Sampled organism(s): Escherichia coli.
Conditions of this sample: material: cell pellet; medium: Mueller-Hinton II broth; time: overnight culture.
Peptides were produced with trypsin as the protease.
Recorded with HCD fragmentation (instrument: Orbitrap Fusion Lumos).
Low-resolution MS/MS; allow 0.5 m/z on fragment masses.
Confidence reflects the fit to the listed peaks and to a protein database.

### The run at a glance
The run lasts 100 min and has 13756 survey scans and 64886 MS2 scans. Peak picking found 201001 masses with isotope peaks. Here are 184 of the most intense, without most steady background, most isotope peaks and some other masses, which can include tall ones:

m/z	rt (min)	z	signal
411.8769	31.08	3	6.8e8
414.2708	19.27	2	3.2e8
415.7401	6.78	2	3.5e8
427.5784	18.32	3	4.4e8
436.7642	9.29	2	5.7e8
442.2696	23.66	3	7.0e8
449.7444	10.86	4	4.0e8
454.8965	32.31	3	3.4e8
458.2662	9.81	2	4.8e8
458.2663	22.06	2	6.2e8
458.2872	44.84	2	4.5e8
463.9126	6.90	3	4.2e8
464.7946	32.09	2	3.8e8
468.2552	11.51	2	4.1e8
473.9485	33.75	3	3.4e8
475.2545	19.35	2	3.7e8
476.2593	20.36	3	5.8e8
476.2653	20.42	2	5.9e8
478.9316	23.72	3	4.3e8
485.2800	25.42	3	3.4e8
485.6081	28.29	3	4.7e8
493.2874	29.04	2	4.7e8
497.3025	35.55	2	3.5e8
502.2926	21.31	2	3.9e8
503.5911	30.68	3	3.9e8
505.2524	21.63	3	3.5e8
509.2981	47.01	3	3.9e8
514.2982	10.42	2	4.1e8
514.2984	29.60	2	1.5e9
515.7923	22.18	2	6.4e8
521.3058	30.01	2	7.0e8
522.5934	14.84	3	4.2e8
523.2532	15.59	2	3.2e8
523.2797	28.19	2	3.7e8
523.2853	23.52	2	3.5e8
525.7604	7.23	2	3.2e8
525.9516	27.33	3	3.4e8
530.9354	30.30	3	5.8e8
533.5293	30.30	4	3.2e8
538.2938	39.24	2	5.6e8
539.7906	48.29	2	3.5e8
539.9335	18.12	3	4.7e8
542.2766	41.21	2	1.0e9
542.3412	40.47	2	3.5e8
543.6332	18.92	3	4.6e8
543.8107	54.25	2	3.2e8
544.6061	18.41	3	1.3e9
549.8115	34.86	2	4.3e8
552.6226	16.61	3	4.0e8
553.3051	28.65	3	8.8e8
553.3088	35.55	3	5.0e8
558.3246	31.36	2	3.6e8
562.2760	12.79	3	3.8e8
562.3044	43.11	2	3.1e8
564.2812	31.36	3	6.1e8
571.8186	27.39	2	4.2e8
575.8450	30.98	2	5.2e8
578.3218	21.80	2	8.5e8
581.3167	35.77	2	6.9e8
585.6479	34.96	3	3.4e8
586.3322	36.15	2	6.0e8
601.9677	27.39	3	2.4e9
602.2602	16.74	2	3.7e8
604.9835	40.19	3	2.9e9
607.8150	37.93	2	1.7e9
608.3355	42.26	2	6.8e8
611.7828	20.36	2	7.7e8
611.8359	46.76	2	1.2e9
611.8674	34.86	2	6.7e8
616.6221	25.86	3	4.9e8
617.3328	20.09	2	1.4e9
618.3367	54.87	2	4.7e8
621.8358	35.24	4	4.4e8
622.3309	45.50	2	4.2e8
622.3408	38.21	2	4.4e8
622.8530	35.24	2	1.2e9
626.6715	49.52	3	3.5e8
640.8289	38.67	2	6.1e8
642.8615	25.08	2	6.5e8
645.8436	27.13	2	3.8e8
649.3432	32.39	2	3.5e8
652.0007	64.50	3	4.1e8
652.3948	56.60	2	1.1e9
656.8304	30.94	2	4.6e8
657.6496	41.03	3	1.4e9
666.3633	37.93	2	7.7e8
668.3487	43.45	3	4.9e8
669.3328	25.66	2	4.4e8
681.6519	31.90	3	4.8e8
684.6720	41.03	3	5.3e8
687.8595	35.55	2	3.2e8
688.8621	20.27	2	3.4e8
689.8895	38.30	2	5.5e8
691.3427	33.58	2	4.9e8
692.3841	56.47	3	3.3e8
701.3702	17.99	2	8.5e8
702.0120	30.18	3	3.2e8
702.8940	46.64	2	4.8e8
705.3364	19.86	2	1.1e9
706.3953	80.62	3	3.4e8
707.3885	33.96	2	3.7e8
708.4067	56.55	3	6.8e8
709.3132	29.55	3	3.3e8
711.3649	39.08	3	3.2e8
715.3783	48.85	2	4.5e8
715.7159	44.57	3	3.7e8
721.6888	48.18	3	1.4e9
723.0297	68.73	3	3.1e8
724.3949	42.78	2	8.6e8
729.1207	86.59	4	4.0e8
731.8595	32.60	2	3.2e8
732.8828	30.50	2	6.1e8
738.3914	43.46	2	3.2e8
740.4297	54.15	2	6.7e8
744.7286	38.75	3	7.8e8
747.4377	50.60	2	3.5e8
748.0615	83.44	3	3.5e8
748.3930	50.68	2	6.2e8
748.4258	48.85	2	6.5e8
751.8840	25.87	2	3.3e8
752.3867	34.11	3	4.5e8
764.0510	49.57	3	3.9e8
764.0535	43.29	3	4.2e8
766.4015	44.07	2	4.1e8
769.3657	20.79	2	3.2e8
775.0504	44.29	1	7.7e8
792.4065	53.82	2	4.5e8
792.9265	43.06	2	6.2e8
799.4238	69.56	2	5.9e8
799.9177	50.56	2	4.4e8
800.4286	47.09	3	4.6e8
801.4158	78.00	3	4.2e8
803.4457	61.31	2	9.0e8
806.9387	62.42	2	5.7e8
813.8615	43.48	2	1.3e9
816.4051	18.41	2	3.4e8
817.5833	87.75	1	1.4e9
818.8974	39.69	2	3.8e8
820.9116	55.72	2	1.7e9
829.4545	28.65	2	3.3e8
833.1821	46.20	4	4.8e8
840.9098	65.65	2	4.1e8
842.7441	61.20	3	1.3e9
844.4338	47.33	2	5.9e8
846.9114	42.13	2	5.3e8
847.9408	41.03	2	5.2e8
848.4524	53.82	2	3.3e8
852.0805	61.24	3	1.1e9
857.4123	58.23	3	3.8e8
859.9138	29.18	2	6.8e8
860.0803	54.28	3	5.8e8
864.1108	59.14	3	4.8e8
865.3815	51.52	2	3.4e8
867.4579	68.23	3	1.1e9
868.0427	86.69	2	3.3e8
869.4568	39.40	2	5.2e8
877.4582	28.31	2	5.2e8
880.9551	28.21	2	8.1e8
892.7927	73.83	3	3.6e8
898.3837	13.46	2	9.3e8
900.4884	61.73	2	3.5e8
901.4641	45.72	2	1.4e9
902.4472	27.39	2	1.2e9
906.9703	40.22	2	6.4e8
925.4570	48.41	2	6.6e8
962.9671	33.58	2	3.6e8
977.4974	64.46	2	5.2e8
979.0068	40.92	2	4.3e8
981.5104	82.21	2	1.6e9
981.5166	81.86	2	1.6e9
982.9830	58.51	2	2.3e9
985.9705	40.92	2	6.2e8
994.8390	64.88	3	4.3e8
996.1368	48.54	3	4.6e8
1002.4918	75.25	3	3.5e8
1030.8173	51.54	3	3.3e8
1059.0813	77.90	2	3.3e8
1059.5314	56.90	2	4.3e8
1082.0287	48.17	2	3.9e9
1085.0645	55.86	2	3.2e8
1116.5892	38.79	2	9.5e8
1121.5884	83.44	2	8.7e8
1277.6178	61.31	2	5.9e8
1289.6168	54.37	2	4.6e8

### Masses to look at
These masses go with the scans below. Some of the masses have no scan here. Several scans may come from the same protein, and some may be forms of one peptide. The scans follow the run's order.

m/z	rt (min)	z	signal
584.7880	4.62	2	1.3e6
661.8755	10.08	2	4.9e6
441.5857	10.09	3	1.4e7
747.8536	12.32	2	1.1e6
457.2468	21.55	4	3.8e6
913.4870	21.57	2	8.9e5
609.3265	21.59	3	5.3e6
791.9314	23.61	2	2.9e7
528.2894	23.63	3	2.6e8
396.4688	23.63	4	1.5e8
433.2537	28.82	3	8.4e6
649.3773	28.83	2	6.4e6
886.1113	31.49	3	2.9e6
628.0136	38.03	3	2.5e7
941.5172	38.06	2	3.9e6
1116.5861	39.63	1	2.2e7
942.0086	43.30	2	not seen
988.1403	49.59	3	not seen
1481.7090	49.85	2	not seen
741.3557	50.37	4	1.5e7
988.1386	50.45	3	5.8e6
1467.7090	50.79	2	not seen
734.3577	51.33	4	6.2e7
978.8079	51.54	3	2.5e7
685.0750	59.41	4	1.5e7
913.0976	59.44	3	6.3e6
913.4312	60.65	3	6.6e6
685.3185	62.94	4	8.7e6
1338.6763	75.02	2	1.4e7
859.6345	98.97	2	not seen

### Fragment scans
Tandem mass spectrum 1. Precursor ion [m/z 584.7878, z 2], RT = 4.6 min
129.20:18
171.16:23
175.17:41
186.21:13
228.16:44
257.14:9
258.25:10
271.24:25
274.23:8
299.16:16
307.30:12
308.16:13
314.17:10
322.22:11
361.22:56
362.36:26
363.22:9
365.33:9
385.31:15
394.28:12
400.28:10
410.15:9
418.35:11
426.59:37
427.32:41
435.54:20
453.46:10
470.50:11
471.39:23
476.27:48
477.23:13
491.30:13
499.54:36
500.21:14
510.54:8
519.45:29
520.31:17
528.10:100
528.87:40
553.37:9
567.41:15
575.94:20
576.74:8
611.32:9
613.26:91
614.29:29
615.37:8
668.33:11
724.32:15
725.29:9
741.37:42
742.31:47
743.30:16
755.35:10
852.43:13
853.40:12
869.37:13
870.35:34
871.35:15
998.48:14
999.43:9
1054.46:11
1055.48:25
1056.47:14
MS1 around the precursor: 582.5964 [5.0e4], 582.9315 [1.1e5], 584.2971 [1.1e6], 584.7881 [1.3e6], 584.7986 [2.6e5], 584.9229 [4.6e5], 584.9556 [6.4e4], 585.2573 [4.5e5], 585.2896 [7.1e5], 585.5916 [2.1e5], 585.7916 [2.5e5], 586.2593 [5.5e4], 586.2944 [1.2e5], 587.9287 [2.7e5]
Ions assigned: 528.10: y10++, 613.26: y5, 361.22: y3, 476.27: y4, 742.31: y6, 228.16: b3, 175.17: y1, 427.32: b5, 870.35: y7, 614.29: y5 13C, 1055.48: y10, 271.24: a4, 471.39: y8++, 171.16: b2, 575.94: parent-H2O++, 299.16: b4, 743.30: y6 13C, 871.35: y7 13C, 724.32: y6-H2O, 1056.47: y10 13C, 998.48: y9, 852.43: y7-H2O, 477.23: y4 13C, 307.30: y5++, 257.14: y2-NH3, 410.15: b5-NH3, 999.43: y9 13C, 274.23: y2
Best candidate: LGGAQQ[Deamidated]HDSVR (moderate, 75%) / LGGAQ[Deamidated]QHDSVR (very low, 20%)
The doubt is over which residue is modified.

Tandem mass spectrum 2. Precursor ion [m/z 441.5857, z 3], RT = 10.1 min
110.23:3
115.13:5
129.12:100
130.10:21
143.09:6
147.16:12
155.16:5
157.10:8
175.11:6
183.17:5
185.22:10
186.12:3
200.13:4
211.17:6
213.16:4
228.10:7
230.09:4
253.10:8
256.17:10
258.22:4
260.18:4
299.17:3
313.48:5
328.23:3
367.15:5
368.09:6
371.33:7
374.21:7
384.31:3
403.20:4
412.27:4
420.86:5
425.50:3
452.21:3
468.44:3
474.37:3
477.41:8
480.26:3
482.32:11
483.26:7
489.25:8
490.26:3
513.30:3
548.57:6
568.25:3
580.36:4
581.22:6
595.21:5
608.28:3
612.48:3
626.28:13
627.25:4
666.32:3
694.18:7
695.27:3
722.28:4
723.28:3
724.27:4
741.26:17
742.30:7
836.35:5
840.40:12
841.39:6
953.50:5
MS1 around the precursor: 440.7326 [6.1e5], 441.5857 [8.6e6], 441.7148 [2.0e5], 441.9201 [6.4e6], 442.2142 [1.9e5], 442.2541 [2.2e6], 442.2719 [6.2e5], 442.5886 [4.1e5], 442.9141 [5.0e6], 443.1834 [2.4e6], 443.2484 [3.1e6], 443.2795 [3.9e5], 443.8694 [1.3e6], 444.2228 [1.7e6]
Ions assigned: 129.12: y1-H2O, 741.26: y6, 626.28: y5, 147.16: y1, 840.40: y7, 477.41: y8++, 489.25: y4, 374.21: y3, 371.33: y6++, 742.30: y6 13C, 228.10: b2, 841.39: y7 13C, 420.86: y7++, 953.50: y8, 627.25: y5 13C, 260.18: y2, 200.13: a2, 612.48: y11++, 299.17: b3, 608.28: y5-H2O, 490.26: y4 13C
Best candidate: VKAALVDHDNIK (very high, 99%)

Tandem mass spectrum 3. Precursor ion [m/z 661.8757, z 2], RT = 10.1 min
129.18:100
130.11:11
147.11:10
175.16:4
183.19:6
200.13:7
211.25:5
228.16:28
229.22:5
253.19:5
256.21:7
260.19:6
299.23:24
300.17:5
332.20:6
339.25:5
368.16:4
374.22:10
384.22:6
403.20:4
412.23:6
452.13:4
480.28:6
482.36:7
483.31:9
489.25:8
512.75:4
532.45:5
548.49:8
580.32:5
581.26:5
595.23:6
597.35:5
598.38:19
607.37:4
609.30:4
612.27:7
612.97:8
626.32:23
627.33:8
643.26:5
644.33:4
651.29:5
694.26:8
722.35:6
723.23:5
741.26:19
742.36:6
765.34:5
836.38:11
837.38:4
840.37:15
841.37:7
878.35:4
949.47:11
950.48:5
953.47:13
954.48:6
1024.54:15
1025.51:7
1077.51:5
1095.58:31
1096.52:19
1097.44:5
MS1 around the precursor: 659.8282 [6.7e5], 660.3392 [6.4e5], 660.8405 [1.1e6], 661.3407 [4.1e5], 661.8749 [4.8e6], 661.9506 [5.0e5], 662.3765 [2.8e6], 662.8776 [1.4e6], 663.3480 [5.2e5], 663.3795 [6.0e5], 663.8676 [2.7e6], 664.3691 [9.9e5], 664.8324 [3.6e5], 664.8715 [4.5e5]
Same neutral mass as scan 2, at another charge and at about the same time. Recurring here: that scan's y1, y2, y3, y4, y5, y6, y7 and y8.
Ions assigned: 129.18: y1-H2O, 1095.58: y10, 228.16: b2, 299.23: b3, 626.32: y5, 741.26: y6, 1096.52: y10 13C, 1024.54: y9, 840.37: y7, 953.47: y8, 949.47: b9, 147.11: y1, 374.22: y3, 483.31: b5, 627.33: y5 13C, 489.25: y4, 1025.51: y9 13C, 841.37: y7 13C, 200.13: a2, 954.48: y8 13C, 742.36: y6 13C, 260.19: y2, 1077.51: y10-H2O, 211.25: b2-NH3, 950.48: b9 13C, 609.30: y5-NH3, 512.75: y9++
Best candidate: VKAALVDHDNIK (very high, 99%)

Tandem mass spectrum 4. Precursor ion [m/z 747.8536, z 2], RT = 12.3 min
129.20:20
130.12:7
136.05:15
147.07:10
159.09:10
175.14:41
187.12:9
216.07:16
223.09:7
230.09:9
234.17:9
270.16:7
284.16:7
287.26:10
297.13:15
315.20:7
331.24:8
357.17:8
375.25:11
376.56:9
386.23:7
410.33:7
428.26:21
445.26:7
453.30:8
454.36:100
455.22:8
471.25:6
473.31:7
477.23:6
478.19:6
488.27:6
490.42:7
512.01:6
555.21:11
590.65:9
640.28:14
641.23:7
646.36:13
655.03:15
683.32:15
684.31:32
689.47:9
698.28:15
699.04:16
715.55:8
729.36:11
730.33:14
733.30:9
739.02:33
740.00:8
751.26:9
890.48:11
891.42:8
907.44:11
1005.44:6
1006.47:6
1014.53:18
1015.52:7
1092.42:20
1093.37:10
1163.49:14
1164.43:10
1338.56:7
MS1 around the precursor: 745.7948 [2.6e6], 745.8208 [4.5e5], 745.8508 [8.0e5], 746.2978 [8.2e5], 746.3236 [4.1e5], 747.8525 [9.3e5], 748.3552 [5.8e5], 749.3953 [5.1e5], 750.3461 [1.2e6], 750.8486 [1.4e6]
Ions assigned: 454.36: b4-NH3, 175.14: y1, 739.02: parent-H2O++, 129.20: a1, 136.05: Y immonium, 646.36: y4-H2O, 751.26: y5, 733.30: y5-H2O, 455.22: b4-NH3 13C, 453.30: b4-H2O, 315.20: a3, 1338.56: y11, 477.23: y7++, 471.25: b4
Best candidate: RVSQASDSYYYR (very low, 25%) / DQIAEM[Oxidation]AFNGAGVR (very low, 15%) / something unlisted (low, 60%)
Another sequence also explains some of the peaks.

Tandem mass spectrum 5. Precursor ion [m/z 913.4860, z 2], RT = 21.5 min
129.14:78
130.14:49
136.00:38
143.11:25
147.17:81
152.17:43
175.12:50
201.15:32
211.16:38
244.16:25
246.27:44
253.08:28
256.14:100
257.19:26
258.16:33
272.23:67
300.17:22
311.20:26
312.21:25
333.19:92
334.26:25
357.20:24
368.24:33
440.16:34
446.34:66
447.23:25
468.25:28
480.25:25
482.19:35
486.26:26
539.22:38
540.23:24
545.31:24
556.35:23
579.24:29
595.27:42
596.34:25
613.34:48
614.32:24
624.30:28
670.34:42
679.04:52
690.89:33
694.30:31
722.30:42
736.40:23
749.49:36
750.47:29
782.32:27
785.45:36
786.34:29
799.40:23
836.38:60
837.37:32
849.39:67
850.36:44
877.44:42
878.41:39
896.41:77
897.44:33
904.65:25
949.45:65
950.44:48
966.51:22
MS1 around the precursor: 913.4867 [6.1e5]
Ions assigned: 256.14: b3, 333.19: y3, 147.17: y1, 446.34: y4, 949.45: b9, 836.38: b8, 679.04: y12++, 950.44: b9 13C, 246.27: y2, 722.30: b7, 877.44: y8, 749.49: y7, 837.37: b8 13C, 579.24: a6, 143.11: b2, 904.65: parent-H2O++, 447.23: y4 13C, 736.40: y13++
Best candidate: AALVDHDNIKSTDISVK (very high, 99%)

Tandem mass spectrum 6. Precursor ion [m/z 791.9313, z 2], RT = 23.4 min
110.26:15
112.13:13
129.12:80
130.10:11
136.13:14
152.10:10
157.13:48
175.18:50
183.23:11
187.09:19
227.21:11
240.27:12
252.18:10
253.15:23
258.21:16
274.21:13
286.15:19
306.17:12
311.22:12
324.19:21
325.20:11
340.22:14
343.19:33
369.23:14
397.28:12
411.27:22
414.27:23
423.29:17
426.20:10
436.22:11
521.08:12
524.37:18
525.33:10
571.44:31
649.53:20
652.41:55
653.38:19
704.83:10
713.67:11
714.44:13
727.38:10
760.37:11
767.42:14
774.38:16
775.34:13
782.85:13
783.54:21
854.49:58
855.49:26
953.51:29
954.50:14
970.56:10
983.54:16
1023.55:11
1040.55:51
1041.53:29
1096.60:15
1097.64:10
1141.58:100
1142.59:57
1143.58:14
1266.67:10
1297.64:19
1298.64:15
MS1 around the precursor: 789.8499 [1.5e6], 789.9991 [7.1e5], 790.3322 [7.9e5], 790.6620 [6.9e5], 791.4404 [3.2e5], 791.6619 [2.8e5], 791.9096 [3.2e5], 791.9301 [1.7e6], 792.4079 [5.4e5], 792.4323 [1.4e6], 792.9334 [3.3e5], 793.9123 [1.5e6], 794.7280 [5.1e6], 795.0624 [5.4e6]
Ions assigned: 1141.58: y10, 129.12: a2, 854.49: y7, 1142.59: y10 13C, 652.41: y5, 1040.55: y9, 175.18: y1, 157.13: b2, 343.19: b4, 571.44: y10++, 953.51: y8, 855.49: y7 13C, 414.27: a5, 411.27: y3, 649.53: y12++, 286.15: b3, 1297.64: y12, 653.38: y5 13C, 524.37: y4, 258.21: a3, 1298.64: y12 13C, 954.50: y8 13C, 767.42: y6, 782.85: parent-H2O++, 274.21: y2, 1023.55: y9-NH3
Best candidate: GVEGVTSVSDKLHVR (very high, 99%)

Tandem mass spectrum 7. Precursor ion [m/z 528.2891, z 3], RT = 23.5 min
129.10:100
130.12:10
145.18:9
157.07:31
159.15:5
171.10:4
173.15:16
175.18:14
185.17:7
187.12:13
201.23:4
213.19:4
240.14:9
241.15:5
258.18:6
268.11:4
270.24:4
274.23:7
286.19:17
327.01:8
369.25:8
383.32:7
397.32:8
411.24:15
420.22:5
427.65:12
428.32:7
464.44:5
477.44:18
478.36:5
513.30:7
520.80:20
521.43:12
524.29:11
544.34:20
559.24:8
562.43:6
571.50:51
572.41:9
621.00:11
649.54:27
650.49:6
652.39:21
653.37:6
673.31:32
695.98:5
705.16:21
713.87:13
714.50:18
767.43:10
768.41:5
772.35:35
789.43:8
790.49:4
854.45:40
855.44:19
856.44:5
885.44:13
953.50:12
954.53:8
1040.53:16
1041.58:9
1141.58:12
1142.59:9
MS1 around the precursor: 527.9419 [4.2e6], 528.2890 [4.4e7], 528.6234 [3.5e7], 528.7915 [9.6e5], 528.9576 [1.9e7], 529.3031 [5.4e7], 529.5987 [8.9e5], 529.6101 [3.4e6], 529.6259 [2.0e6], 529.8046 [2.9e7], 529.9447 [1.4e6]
The same neutral mass as scan 6, in a different charge state and at about the same time. The peaks in common include that scan's y5, y6, y7, y8, y9, y10, y10++ and y12++.
Ions assigned: 129.10: a2, 571.50: y10++, 854.45: y7, 157.07: b2, 649.54: y12++, 652.39: y5, 705.16: b14++ or y13-H2O++, 520.80: y9++, 855.44: y7 13C, 477.44: y8++, 286.19: b3, 1040.53: y9, 411.24: y3, 175.18: y1, 713.87: y13++, 1141.58: y10, 427.65: y7++, 953.50: y8, 524.29: y4, 621.00: y11++, 767.43: y6, 1041.58: y9 13C, 1142.59: y10 13C, 954.53: y8 13C, 274.23: y2, 258.18: a3, 562.43: y10-H2O++, 653.37: y5 13C, 695.98: b14-H2O++, 768.41: y6 13C, 268.11: b3-H2O
Best candidate: GVEGVTSVSDKLHVR (very high, 99%)

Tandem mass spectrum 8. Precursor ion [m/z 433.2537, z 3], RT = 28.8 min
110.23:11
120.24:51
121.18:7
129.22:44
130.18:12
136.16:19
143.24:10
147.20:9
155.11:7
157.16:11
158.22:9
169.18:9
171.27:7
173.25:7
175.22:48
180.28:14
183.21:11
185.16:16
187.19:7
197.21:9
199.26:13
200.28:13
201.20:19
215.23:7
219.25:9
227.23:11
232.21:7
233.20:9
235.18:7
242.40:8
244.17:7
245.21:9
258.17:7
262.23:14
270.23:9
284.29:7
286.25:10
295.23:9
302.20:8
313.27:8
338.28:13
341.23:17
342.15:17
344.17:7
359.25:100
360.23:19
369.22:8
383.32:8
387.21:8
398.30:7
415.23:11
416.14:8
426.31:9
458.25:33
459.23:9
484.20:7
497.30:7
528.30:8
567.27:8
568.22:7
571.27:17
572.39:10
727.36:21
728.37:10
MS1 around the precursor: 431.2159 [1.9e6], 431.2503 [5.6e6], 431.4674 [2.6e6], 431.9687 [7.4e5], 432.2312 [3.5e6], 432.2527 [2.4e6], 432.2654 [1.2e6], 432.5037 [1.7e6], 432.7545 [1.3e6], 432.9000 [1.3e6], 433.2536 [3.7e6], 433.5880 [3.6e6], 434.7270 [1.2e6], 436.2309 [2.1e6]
Ions assigned: 359.25: y3, 175.22: y1, 458.25: y4, 727.36: b7, 360.23: y3 13C, 341.23: y3-H2O, 571.27: y5, 180.28: y3++, 262.23: y2, 200.28: b2, 183.21: b2-NH3, 157.16: y1-H2O or b3++, 728.37: b7 13C, 426.31: b4, 459.23: y4 13C, 295.23: b3-H2O, 313.27: b3, 497.30: b5, 244.17: y2-H2O
Best candidate: AKLLADDIVPSR (very high, 99%)

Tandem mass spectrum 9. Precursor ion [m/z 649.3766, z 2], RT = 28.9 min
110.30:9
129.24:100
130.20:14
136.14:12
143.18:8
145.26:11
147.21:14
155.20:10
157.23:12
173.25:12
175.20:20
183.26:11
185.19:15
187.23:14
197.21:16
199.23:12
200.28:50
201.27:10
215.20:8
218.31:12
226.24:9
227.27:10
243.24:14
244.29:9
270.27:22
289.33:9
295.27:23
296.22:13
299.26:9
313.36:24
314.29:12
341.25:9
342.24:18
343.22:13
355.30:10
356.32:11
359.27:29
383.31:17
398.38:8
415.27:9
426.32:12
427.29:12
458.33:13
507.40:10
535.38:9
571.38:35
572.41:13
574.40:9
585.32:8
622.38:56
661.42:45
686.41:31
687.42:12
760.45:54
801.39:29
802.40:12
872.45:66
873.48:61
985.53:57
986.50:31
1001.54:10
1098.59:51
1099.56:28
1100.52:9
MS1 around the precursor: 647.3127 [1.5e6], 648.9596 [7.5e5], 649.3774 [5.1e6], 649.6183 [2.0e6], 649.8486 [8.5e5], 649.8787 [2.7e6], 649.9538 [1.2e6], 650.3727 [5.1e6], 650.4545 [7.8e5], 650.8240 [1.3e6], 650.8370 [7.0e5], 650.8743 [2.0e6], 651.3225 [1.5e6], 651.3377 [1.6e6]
The same neutral mass as scan 8, at another charge and at about the same time. Recurring here: that scan's b2, b3, b4, y1, y3, y4 and y5.
Ions assigned: 872.45: y8, 985.53: y9, 1098.59: y10, 200.28: b2, 571.38: y5, 686.41: y6, 986.50: y9 13C, 801.39: y7, 359.27: y3, 1099.56: y10 13C, 313.36: b3, 295.27: b3-H2O, 175.20: y1, 342.24: y3-NH3, 458.33: y4, 572.41: y5 13C, 687.42: y6 13C, 802.40: y7 13C, 426.32: b4, 341.25: y3-H2O, 398.38: a4
Best candidate: AKLLADDIVPSR (very high, 99%)

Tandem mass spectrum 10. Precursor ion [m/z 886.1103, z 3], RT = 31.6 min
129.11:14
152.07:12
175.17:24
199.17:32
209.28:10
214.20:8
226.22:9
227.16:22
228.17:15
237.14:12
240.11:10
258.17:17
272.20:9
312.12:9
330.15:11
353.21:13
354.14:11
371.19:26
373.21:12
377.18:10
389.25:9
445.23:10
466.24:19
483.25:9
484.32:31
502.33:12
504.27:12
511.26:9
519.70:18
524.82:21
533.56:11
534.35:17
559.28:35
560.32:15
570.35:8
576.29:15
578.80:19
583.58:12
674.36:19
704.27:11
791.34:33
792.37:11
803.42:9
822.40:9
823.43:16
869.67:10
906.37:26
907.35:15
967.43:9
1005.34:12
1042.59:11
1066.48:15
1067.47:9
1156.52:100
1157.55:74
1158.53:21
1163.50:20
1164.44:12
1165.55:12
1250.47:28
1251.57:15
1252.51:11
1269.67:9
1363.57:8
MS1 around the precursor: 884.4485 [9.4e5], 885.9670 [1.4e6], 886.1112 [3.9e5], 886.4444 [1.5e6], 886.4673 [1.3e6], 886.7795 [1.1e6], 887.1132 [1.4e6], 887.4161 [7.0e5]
Ions assigned: 559.28: y5-NH3, 791.34: y7, 484.32: b9++, 1250.47: y12, 906.37: y8, 175.17: y1, 1163.50: y11, 560.32: y5-NH3 13C, 907.35: y8 13C, 576.29: y5, 1251.57: y12 13C, 1066.48: b10, 237.14: b2, 1164.44: y11 13C, 583.58: b11++, 1005.34: y9, 704.27: y6, 792.37: y7 13C, 377.18: y3, 1067.47: b10 13C, 967.43: b9, 1363.57: y13
Best candidate: HVKVETTDGVVQLSGTVDSQAQSDR (very high, 99%)

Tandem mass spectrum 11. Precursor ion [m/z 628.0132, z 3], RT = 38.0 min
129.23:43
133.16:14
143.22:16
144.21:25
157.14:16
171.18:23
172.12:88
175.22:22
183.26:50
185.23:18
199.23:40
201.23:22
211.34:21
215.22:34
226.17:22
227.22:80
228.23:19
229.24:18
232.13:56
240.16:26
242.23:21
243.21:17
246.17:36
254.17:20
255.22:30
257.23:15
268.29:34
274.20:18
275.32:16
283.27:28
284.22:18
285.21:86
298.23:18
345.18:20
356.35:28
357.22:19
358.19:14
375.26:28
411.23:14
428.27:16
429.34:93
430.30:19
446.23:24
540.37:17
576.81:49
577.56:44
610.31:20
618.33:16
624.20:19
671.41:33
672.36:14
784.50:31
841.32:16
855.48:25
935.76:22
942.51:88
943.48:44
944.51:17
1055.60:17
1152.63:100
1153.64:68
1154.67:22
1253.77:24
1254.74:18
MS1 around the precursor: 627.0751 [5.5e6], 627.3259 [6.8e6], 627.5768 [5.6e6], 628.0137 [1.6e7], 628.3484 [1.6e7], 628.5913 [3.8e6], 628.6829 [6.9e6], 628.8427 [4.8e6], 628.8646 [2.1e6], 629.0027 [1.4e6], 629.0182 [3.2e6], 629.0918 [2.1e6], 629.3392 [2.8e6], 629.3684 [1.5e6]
Ions assigned: 1152.63: y11, 429.34: y4, 172.12: b2, 942.51: y9, 285.21: b3, 1153.64: y11 13C, 576.81: y11++, 943.48: y9 13C, 129.23: y1-H2O, 215.22: y4++, 671.41: y6, 784.50: y7, 356.35: b4, 855.48: y8, 1253.77: y12, 430.30: y4 13C, 1254.74: y12 13C, 1055.60: y10, 540.37: y5-NH3, 143.22: b3++, 428.27: y8++, 257.23: a3 or y2-H2O, 672.36: y6 13C, 411.23: y4-H2O
Best candidate: NGLAC[Carbamidomethyl]ITPISALNQPGKK (very high, 99%)

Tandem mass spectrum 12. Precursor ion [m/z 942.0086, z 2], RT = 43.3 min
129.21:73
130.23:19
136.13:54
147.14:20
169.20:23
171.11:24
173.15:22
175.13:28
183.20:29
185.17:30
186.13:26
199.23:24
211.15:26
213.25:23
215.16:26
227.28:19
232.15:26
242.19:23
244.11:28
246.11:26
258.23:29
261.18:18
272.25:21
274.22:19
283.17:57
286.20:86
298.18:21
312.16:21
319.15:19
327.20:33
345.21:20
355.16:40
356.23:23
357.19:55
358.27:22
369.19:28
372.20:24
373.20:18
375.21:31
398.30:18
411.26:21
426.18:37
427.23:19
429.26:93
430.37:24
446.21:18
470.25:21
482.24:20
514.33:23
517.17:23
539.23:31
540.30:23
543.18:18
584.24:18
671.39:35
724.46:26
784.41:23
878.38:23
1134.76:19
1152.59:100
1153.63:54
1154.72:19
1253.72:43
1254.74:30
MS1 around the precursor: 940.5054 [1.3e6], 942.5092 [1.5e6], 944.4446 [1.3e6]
Relative to scan 11, the neutral mass is about 0.98 Da heavier. Shared peaks include that scan's y4, y6, y7, y11 and y12.
Ions assigned: 1152.59: y11, 429.26: y4, 286.20: b3, 357.19: b4, 1153.63: y11 13C, 1253.72: y12, 671.39: y6, 539.23: y5-H2O, 1254.74: y12 13C, 258.23: a3 or y2-NH3, 430.37: y4 13C, 784.41: y7, 517.17: b5, 173.15: b2, 411.26: y4-H2O, 147.14: y1
Best candidate: N[Deamidated]GLAC[Carbamidomethyl]ITPISALNQPGKK (high, 95%)

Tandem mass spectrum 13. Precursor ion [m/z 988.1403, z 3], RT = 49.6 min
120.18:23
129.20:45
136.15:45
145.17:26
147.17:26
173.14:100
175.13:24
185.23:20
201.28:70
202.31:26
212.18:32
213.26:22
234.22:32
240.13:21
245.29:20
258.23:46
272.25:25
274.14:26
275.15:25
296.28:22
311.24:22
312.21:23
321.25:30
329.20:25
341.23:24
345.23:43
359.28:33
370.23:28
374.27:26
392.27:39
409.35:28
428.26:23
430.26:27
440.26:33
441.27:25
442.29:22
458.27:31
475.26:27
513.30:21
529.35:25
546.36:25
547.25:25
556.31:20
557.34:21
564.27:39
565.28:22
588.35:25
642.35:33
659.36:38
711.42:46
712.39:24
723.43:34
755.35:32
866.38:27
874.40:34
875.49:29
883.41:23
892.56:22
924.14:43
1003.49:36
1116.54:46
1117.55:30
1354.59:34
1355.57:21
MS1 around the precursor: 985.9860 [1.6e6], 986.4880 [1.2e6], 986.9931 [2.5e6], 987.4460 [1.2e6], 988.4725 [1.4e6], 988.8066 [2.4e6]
Ions assigned: 173.14: b2, 1116.54: b11, 711.42: y7, 129.20: y1-H2O, 136.15: Y immonium, 924.14: y16++, 345.23: b4, 392.27: y4, 564.27: y6, 1003.49: b10, 874.40: y8, 440.26: b5-H2O, 234.22: y2, 212.18: b3-H2O, 458.27: b5, 321.25: y3, 866.38: b9 or y15-H2O++, 430.26: a5, 374.27: y4-H2O, 145.17: a2, 147.17: y1, 529.35: b6, 546.36: y6-H2O, 712.39: y7 13C, 120.18: F immonium
Best candidate: ATGDIATVHHLPPTLM[Oxidation]AQW[Dioxidation]YFGDASSK (moderate, 80%) / something unlisted (very low, 20%)

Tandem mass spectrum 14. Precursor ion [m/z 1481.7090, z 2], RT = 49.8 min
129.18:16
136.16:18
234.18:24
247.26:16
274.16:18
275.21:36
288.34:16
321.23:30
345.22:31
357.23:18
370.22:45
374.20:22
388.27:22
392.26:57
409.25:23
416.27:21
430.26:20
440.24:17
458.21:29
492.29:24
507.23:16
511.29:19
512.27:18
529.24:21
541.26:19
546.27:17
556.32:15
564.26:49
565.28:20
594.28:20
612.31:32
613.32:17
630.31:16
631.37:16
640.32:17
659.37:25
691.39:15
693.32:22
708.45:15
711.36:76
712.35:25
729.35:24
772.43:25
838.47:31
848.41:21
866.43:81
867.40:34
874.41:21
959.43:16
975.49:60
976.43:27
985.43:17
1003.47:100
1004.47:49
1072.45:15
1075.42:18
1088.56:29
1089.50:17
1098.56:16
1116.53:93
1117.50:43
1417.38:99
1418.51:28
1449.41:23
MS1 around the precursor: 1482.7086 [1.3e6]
Ions assigned: 1003.47: b10, 1116.53: b11, 866.43: b9, 711.36: y7, 975.49: a10, 392.26: y4, 564.26: y6, 1004.47: b10 13C, 1117.50: b11 13C, 867.40: b9 13C, 612.31: b7-H2O, 838.47: a9, 345.22: b4, 321.23: y3, 458.21: b5, 1088.56: a11, 712.35: y7 13C, 234.18: y2, 729.35: b8, 693.32: y7-H2O, 374.20: y4-H2O, 529.24: b6, 848.41: b9-H2O, 874.41: y8, 565.28: y6 13C, 430.26: a5, 511.29: b6-H2O, 136.16: Y immonium, 1075.42: y9-NH3, 546.27: y6-H2O, 613.32: b7-H2O 13C, 985.43: b10-H2O, 440.24: b5-H2O, 507.23: y5, 630.31: b7, 129.18: y1-H2O, 1098.56: b11-H2O
Best candidate: ATGDIATVHHLPPTLM[Oxidation]AQW[Dioxidation]YFGDASSK (moderate, 80%) / something unlisted (very low, 20%)

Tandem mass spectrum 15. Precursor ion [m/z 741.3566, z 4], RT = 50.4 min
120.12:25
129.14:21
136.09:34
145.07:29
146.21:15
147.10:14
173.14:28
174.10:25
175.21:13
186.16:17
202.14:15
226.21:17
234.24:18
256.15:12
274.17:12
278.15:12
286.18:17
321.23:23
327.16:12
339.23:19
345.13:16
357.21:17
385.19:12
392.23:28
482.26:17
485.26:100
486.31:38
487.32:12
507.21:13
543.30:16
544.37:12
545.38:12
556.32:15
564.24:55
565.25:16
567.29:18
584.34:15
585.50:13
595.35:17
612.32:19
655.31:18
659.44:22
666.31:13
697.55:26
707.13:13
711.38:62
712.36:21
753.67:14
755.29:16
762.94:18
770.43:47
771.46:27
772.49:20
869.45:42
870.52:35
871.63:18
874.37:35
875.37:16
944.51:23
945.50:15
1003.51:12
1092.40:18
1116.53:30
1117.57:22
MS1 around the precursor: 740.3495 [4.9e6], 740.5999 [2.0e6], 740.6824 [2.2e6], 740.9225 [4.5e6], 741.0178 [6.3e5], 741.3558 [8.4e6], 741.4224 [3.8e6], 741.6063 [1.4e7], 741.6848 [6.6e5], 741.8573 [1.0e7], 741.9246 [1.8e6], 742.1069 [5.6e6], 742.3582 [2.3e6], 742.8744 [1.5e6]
Ions assigned: 711.38: y7, 564.24: y6, 874.37: y8, 136.09: Y immonium, 1116.53: b11, 145.07: a2, 173.14: b2, 392.23: y4, 120.12: F immonium, 321.23: y3, 129.14: y1-H2O, 712.36: y7 13C, 612.32: b7-H2O, 762.94: b15++, 1092.40: y9, 234.24: y2, 565.25: y6 13C, 345.13: b4, 202.14: a3, 147.10: y1, 507.21: y5, 327.16: b4-H2O, 1003.51: b10
Best candidate: ATGDIATVHHLPPTLM[Oxidation]AQW[Dioxidation]YFGDASSK (high, 90%)

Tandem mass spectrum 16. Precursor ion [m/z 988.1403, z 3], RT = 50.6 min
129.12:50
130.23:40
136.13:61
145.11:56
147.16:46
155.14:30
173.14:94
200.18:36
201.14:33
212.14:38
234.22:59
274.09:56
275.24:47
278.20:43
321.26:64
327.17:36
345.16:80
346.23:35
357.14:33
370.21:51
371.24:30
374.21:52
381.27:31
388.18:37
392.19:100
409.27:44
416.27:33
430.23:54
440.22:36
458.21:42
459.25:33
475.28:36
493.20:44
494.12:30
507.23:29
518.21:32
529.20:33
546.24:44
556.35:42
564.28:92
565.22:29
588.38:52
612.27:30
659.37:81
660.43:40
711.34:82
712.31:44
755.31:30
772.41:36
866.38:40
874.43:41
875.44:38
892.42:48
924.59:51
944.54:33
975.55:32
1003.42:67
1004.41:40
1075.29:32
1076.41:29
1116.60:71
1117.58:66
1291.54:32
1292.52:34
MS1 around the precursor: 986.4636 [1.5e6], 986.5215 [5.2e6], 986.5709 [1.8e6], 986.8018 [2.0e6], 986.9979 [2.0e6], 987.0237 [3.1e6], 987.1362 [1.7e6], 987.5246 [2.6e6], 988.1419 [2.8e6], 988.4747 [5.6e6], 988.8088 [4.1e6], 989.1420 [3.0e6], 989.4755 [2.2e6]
Same neutral mass as scan 15, in a different charge state and at about the same time. The peaks in common include scan 15's y1, y2, y3, y4, y5, y6, y7 and y8.
Ions assigned: 392.19: y4, 173.14: b2, 564.28: y6, 711.34: y7, 345.16: b4, 1116.60: b11, 1003.42: b10, 321.26: y3, 136.13: Y immonium, 234.22: y2, 145.11: a2, 129.12: y1-H2O, 147.16: y1, 712.31: y7 13C, 458.21: b5, 874.43: y8, 866.38: b9, 1004.41: b10 13C, 212.14: b3-H2O, 440.22: b5-H2O, 327.17: b4-H2O, 529.20: b6, 1291.54: y11, 155.14: b2-H2O, 612.27: b7-H2O, 507.23: y5, 565.22: y6 13C
Best candidate: ATGDIATVHHLPPTLM[Oxidation]AQW[Dioxidation]YFGDASSK (high, 85%) / something unlisted (very low, 15%)

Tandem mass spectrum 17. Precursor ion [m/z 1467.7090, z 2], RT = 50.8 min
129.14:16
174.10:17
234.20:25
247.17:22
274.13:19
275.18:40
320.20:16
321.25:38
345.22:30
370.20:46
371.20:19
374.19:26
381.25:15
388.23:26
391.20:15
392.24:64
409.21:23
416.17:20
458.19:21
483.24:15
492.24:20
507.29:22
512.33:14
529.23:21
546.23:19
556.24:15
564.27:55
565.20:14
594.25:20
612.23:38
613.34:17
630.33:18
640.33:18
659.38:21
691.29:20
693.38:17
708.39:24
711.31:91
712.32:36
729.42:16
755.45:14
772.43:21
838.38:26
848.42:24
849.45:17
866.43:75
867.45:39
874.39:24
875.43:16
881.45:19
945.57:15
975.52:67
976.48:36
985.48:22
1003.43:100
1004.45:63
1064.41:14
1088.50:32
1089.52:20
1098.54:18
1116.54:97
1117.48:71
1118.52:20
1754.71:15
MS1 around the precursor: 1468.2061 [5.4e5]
Compared with scan 15, this peptide measures about 27.99 Da lighter. The peaks in common include that scan's b11, y2, y3, y4, y5, y6, y7 and y8. Shifted by that mass: that scan's y9 to 1064.41.
Ions assigned: 1003.43: b10, 1116.54: b11, 711.31: y7, 866.43: b9, 1117.48: b11 13C, 975.52: a10, 392.24: y4, 1004.45: b10 13C, 564.27: y6, 867.45: b9 13C, 612.23: b7-H2O, 321.25: y3, 712.32: y7 13C, 1088.50: a11, 345.22: b4, 374.19: y4-H2O, 838.38: a9, 234.20: y2, 874.39: y8, 848.42: b9-H2O, 985.48: b10-H2O, 507.29: y5, 529.23: b6, 458.19: b5, 546.23: y6-H2O, 1098.54: b11-H2O, 630.33: b7, 613.34: b7-H2O 13C, 693.38: y7-H2O, 129.14: y1-H2O, 875.43: y8 13C, 729.42: b8, 1064.41: y9, 565.20: y6 13C
Best candidate: ATGDIATVHHLPPTLM[Oxidation]AQW[Trp->Kynurenin]YFGDASSK (moderate, 80%) / something unlisted (very low, 20%)

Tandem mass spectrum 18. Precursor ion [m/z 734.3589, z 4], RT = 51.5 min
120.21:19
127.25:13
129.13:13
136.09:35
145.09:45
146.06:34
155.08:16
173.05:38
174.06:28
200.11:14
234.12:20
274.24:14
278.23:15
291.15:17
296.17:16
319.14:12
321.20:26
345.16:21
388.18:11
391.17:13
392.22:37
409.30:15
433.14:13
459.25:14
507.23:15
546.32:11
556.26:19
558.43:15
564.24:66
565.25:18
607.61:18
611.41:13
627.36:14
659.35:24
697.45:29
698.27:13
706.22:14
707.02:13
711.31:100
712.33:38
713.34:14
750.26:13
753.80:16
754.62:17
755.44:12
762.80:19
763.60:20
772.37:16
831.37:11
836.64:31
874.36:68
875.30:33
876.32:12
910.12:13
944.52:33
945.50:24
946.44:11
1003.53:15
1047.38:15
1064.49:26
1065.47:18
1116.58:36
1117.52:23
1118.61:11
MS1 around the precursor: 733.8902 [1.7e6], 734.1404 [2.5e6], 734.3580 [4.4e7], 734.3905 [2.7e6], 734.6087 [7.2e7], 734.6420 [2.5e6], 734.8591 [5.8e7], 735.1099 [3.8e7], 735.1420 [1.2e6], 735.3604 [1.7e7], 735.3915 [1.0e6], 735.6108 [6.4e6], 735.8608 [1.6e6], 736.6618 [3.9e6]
Compared with scan 15, this peptide measures about 27.99 Da lighter. The peaks in common include scan 15's b11, y2, y3, y4, y5, y6, y7 and y8. Moved by the same mass: that scan's y9 to 1064.49.
Ions assigned: 711.31: y7, 874.36: y8, 564.24: y6, 145.09: a2, 173.05: b2, 712.33: y7 13C, 392.22: y4, 1116.58: b11, 136.09: Y immonium, 875.30: y8 13C, 836.64: b16++, 1064.49: y9, 321.20: y3, 1117.52: b11 13C, 345.16: b4, 234.12: y2, 120.21: F immonium, 762.80: y13++ or b15++, 565.25: y6 13C, 1065.47: y9 13C, 155.08: b2-H2O, 507.23: y5, 1047.38: y9-NH3, 1003.53: b10, 129.13: y1-H2O, 910.12: y16++
Best candidate: ATGDIATVHHLPPTLM[Oxidation]AQW[Trp->Kynurenin]YFGDASSK (high, 90%)

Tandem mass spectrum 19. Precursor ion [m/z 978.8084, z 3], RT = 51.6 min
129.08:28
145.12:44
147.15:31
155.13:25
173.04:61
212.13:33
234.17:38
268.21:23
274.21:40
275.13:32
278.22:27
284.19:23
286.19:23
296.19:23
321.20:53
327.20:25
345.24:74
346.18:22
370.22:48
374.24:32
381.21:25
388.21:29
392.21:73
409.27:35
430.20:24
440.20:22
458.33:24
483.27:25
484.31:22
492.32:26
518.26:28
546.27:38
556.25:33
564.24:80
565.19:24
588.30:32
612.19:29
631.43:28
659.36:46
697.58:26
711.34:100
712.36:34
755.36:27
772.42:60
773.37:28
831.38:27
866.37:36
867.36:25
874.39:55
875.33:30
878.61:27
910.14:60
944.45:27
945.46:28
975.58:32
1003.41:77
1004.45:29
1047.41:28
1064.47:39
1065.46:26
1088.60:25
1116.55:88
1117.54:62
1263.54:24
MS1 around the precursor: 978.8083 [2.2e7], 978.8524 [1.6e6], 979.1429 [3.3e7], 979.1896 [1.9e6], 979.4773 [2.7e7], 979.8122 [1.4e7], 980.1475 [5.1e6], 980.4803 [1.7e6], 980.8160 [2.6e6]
The same neutral mass as scan 18, at another charge and at about the same time. The peaks in common include that scan's y2, y3, y4, y6, y7, y8, y9 and y16++.
Ions assigned: 711.34: y7, 1116.55: b11, 564.24: y6, 1003.41: b10, 345.24: b4, 392.21: y4, 1117.54: b11 13C, 173.04: b2, 910.14: y16++, 874.39: y8, 321.20: y3, 145.12: a2, 1064.47: y9, 234.17: y2, 866.37: b9, 712.36: y7 13C, 212.13: b3-H2O, 147.15: y1, 875.33: y8 13C, 1004.45: b10 13C, 129.08: y1-H2O, 1047.41: y9-NH3, 1065.46: y9 13C, 697.58: b14-H2O++, 867.36: b9 13C, 1088.60: a11, 155.13: b2-H2O, 327.20: b4-H2O, 430.20: a5, 565.19: y6 13C, 458.33: b5, 1263.54: y11, 440.20: b5-H2O
Best candidate: ATGDIATVHHLPPTLM[Oxidation]AQW[Trp->Kynurenin]YFGDASSK (high, 90%)

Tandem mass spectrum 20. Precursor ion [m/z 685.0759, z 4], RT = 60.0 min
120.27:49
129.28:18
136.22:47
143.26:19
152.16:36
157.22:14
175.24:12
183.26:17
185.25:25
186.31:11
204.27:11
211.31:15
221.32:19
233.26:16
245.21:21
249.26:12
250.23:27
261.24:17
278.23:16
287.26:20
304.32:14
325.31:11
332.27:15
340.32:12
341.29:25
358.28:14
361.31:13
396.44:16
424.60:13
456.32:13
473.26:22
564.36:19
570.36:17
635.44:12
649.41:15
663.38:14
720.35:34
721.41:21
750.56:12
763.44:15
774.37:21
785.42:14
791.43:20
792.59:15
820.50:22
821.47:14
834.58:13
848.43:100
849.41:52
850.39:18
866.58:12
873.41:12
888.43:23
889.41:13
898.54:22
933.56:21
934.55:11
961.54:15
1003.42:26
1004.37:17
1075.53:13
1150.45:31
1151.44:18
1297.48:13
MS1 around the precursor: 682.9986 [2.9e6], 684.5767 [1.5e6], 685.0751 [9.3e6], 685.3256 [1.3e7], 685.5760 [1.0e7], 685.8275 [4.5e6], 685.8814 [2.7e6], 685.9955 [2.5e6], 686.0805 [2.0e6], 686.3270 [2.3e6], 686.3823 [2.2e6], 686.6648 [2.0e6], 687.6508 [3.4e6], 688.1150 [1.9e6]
Ions assigned: 848.43: b8, 849.41: b8 13C, 120.27: F immonium, 136.22: Y immonium, 720.35: b6, 1150.45: y10, 1003.42: y9, 341.29: y3, 888.43: y8, 820.50: a8, 933.56: a9, 774.37: y7, 791.43: b7, 564.36: b4, 1151.44: y10 13C, 570.36: y5, 1004.37: y9 13C, 396.44: b7++, 649.41: y11++, 763.44: a7, 961.54: b9, 332.27: b5++, 663.38: b5, 785.42: b14-H2O++, 304.32: b2, 889.41: y8 13C, 1297.48: y11, 1075.53: b10, 456.32: y4, 750.56: y13++, 204.27: y2
Best candidate: FRPYVGAGINYTTFFDNGFNDHGK (very high, 99%)

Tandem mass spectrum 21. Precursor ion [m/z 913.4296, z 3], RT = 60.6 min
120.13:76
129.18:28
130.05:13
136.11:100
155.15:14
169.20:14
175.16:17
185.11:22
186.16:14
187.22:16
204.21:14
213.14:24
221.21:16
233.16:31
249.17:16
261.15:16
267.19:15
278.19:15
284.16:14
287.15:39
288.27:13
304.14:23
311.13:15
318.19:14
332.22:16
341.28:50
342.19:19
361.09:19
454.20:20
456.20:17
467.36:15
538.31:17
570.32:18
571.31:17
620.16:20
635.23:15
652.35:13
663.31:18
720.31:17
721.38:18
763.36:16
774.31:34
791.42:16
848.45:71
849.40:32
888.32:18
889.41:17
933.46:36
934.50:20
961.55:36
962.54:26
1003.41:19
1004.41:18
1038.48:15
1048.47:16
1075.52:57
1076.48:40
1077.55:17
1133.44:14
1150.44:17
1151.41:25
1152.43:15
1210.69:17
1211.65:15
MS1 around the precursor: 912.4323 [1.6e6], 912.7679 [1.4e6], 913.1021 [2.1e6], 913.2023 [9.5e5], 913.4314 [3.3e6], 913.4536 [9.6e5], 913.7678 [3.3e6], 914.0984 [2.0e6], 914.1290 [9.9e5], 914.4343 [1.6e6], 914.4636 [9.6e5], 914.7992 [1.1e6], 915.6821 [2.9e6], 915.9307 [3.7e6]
Compared with scan 20, this peptide measures about 0.99 Da heavier. The peaks in common include scan 20's b8, b9, b10, y2, y3, y4, y5 and y7.
Ions assigned: 136.11: Y immonium, 120.13: F immonium, 848.45: b8, 1075.52: b10, 341.28: y3, 1076.48: b10 13C, 287.15: b2-NH3, 961.55: b9, 933.46: a9, 774.31: y7, 849.40: b8 13C, 962.54: b9 13C, 1151.41: y10, 304.14: b2, 663.31: b5, 570.32: y5, 1004.41: y9, 456.20: y4, 538.31: b10++, 720.31: b6, 763.36: a7, 332.22: b5++, 791.42: b7, 1152.43: y10 13C, 1038.48: y19++, 467.36: y12+++, 204.21: y2
Best candidate: FRPYVGAGINYTTFFDN[Deamidated]GFNDHGK (low, 50%) / FRPYVGAGIN[Deamidated]YTTFFDNGFNDHGK (very low, 35%) / something unlisted (very low, 15%)
The doubt is over which residue is modified.

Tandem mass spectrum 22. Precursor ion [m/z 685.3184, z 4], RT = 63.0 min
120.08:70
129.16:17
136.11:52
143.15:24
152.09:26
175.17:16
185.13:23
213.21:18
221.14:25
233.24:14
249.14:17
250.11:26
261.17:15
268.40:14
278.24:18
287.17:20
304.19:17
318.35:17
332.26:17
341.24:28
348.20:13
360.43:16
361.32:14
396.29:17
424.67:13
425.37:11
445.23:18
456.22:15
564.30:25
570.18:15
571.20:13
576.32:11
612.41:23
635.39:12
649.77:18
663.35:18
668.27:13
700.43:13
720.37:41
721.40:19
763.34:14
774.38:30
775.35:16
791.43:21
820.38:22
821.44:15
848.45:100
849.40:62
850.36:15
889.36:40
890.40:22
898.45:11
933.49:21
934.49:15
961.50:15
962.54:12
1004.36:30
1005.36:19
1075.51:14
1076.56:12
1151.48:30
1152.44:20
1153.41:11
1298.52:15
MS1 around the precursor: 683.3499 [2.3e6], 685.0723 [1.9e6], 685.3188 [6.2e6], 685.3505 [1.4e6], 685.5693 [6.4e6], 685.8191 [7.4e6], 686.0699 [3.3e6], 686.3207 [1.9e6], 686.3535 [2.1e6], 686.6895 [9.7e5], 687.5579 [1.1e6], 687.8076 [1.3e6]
Compared with scan 20, this peptide measures about 0.97 Da heavier. Recurring here: that scan's b8, b9, b10, y3, y4, y5, y7 and y11++.
Ions assigned: 848.45: b8, 120.08: F immonium, 849.40: b8 13C, 136.11: Y immonium, 720.37: b6, 889.36: y8, 1151.48: y10, 1004.36: y9, 774.38: y7, 341.24: y3, 564.30: b4, 890.40: y8 13C, 791.43: b7, 933.49: a9, 287.17: b2-NH3, 1152.44: y10 13C, 1005.36: y9 13C, 721.40: b6 13C, 649.77: y11++, 445.23: y8++, 663.35: b5, 396.29: b7++, 304.19: b2, 332.26: b5++, 775.35: y7 13C, 961.50: b9, 570.18: y5, 1298.52: y11, 456.22: y4, 1075.51: b10, 700.43: y12++, 424.67: b8++, 635.39: a5, 962.54: b9 13C, 576.32: y10++
Best candidate: FRPYVGAGINYTTFFDN[Deamidated]GFNDHGK (moderate, 65%) / FRPYVGAGINYTTFFDNGFN[Deamidated]DHGK (very low, 30%)
The doubt is over which residue is modified.

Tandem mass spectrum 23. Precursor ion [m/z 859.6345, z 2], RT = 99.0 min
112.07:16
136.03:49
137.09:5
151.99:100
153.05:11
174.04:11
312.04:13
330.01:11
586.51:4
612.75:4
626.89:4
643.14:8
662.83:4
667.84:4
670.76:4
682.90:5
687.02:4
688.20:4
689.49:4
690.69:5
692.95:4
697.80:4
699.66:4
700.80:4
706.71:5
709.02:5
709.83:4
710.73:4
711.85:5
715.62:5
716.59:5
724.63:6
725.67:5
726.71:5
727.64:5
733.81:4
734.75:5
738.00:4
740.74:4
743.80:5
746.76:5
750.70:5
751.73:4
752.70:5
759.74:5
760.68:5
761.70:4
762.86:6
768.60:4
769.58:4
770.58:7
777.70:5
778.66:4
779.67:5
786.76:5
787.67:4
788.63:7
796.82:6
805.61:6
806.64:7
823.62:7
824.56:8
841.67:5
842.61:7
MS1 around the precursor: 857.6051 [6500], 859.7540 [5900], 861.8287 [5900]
Ions assigned: none made
Best candidate: no peptide assigned

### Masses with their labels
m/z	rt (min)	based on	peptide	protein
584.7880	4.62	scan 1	LGGAQQ[Deamidated]HDSVR (site uncertain)	ompW
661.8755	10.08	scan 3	VKAALVDHDNIK	osmY
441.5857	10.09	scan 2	VKAALVDHDNIK	osmY
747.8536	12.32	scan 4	RVSQASDSYYYR (only a guess)	elaB, if the peptide is right
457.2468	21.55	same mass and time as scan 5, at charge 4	AALVDHDNIKSTDISVK	osmY
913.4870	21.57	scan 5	AALVDHDNIKSTDISVK	osmY
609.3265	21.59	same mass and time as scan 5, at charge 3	AALVDHDNIKSTDISVK	osmY
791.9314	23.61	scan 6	GVEGVTSVSDKLHVR	osmY
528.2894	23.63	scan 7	GVEGVTSVSDKLHVR	osmY
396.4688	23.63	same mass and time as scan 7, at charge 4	GVEGVTSVSDKLHVR	osmY
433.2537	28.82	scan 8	AKLLADDIVPSR	osmY
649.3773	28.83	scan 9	AKLLADDIVPSR	osmY
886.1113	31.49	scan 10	HVKVETTDGVVQLSGTVDSQAQSDR	osmY
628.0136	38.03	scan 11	NGLAC[Carbamidomethyl]ITPISALNQPGKK	sdhB
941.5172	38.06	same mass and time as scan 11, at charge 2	NGLAC[Carbamidomethyl]ITPISALNQPGKK	sdhB
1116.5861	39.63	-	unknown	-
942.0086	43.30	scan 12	N[Deamidated]GLAC[Carbamidomethyl]ITPISALNQPGKK	sdhB
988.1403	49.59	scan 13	ATGDIATVHHLPPTLM[Oxidation]AQW[Dioxidation]YFGDASSK (uncertain)	ompW, if the peptide is right
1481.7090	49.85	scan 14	ATGDIATVHHLPPTLM[Oxidation]AQW[Dioxidation]YFGDASSK (uncertain)	ompW, if the peptide is right
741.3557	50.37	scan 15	ATGDIATVHHLPPTLM[Oxidation]AQW[Dioxidation]YFGDASSK	ompW
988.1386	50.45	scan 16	ATGDIATVHHLPPTLM[Oxidation]AQW[Dioxidation]YFGDASSK	ompW
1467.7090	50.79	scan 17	ATGDIATVHHLPPTLM[Oxidation]AQW[Trp->Kynurenin]YFGDASSK (uncertain)	ompW, if the peptide is right
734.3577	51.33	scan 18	ATGDIATVHHLPPTLM[Oxidation]AQW[Trp->Kynurenin]YFGDASSK	ompW
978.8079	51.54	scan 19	ATGDIATVHHLPPTLM[Oxidation]AQW[Trp->Kynurenin]YFGDASSK	ompW
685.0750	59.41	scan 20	FRPYVGAGINYTTFFDNGFNDHGK	ompW
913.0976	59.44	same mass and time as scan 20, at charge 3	FRPYVGAGINYTTFFDNGFNDHGK	ompW
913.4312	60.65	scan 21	FRPYVGAGINYTTFFDN[Deamidated]GFNDHGK (site uncertain)	ompW
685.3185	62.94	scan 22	FRPYVGAGINYTTFFDN[Deamidated]GFNDHGK (site uncertain)	ompW
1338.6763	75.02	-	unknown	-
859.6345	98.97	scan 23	unknown	-

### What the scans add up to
- Scans 1, 15, 16, 18, 19, 20, 21 and 22: 3 peptides of Outer membrane protein W (ompW, P0A915). These scans cover residues 90-140 and 188-198 of its 212 residues. Scans 13, 14 and 17 may belong here too.
- Scans 2, 3, 5, 6, 7, 8, 9 and 10: 5 peptides of Osmotically-inducible protein Y (osmY, P0AFH8). These scans cover residues 63-81, 108-122 and 144-180 of its 201 residues.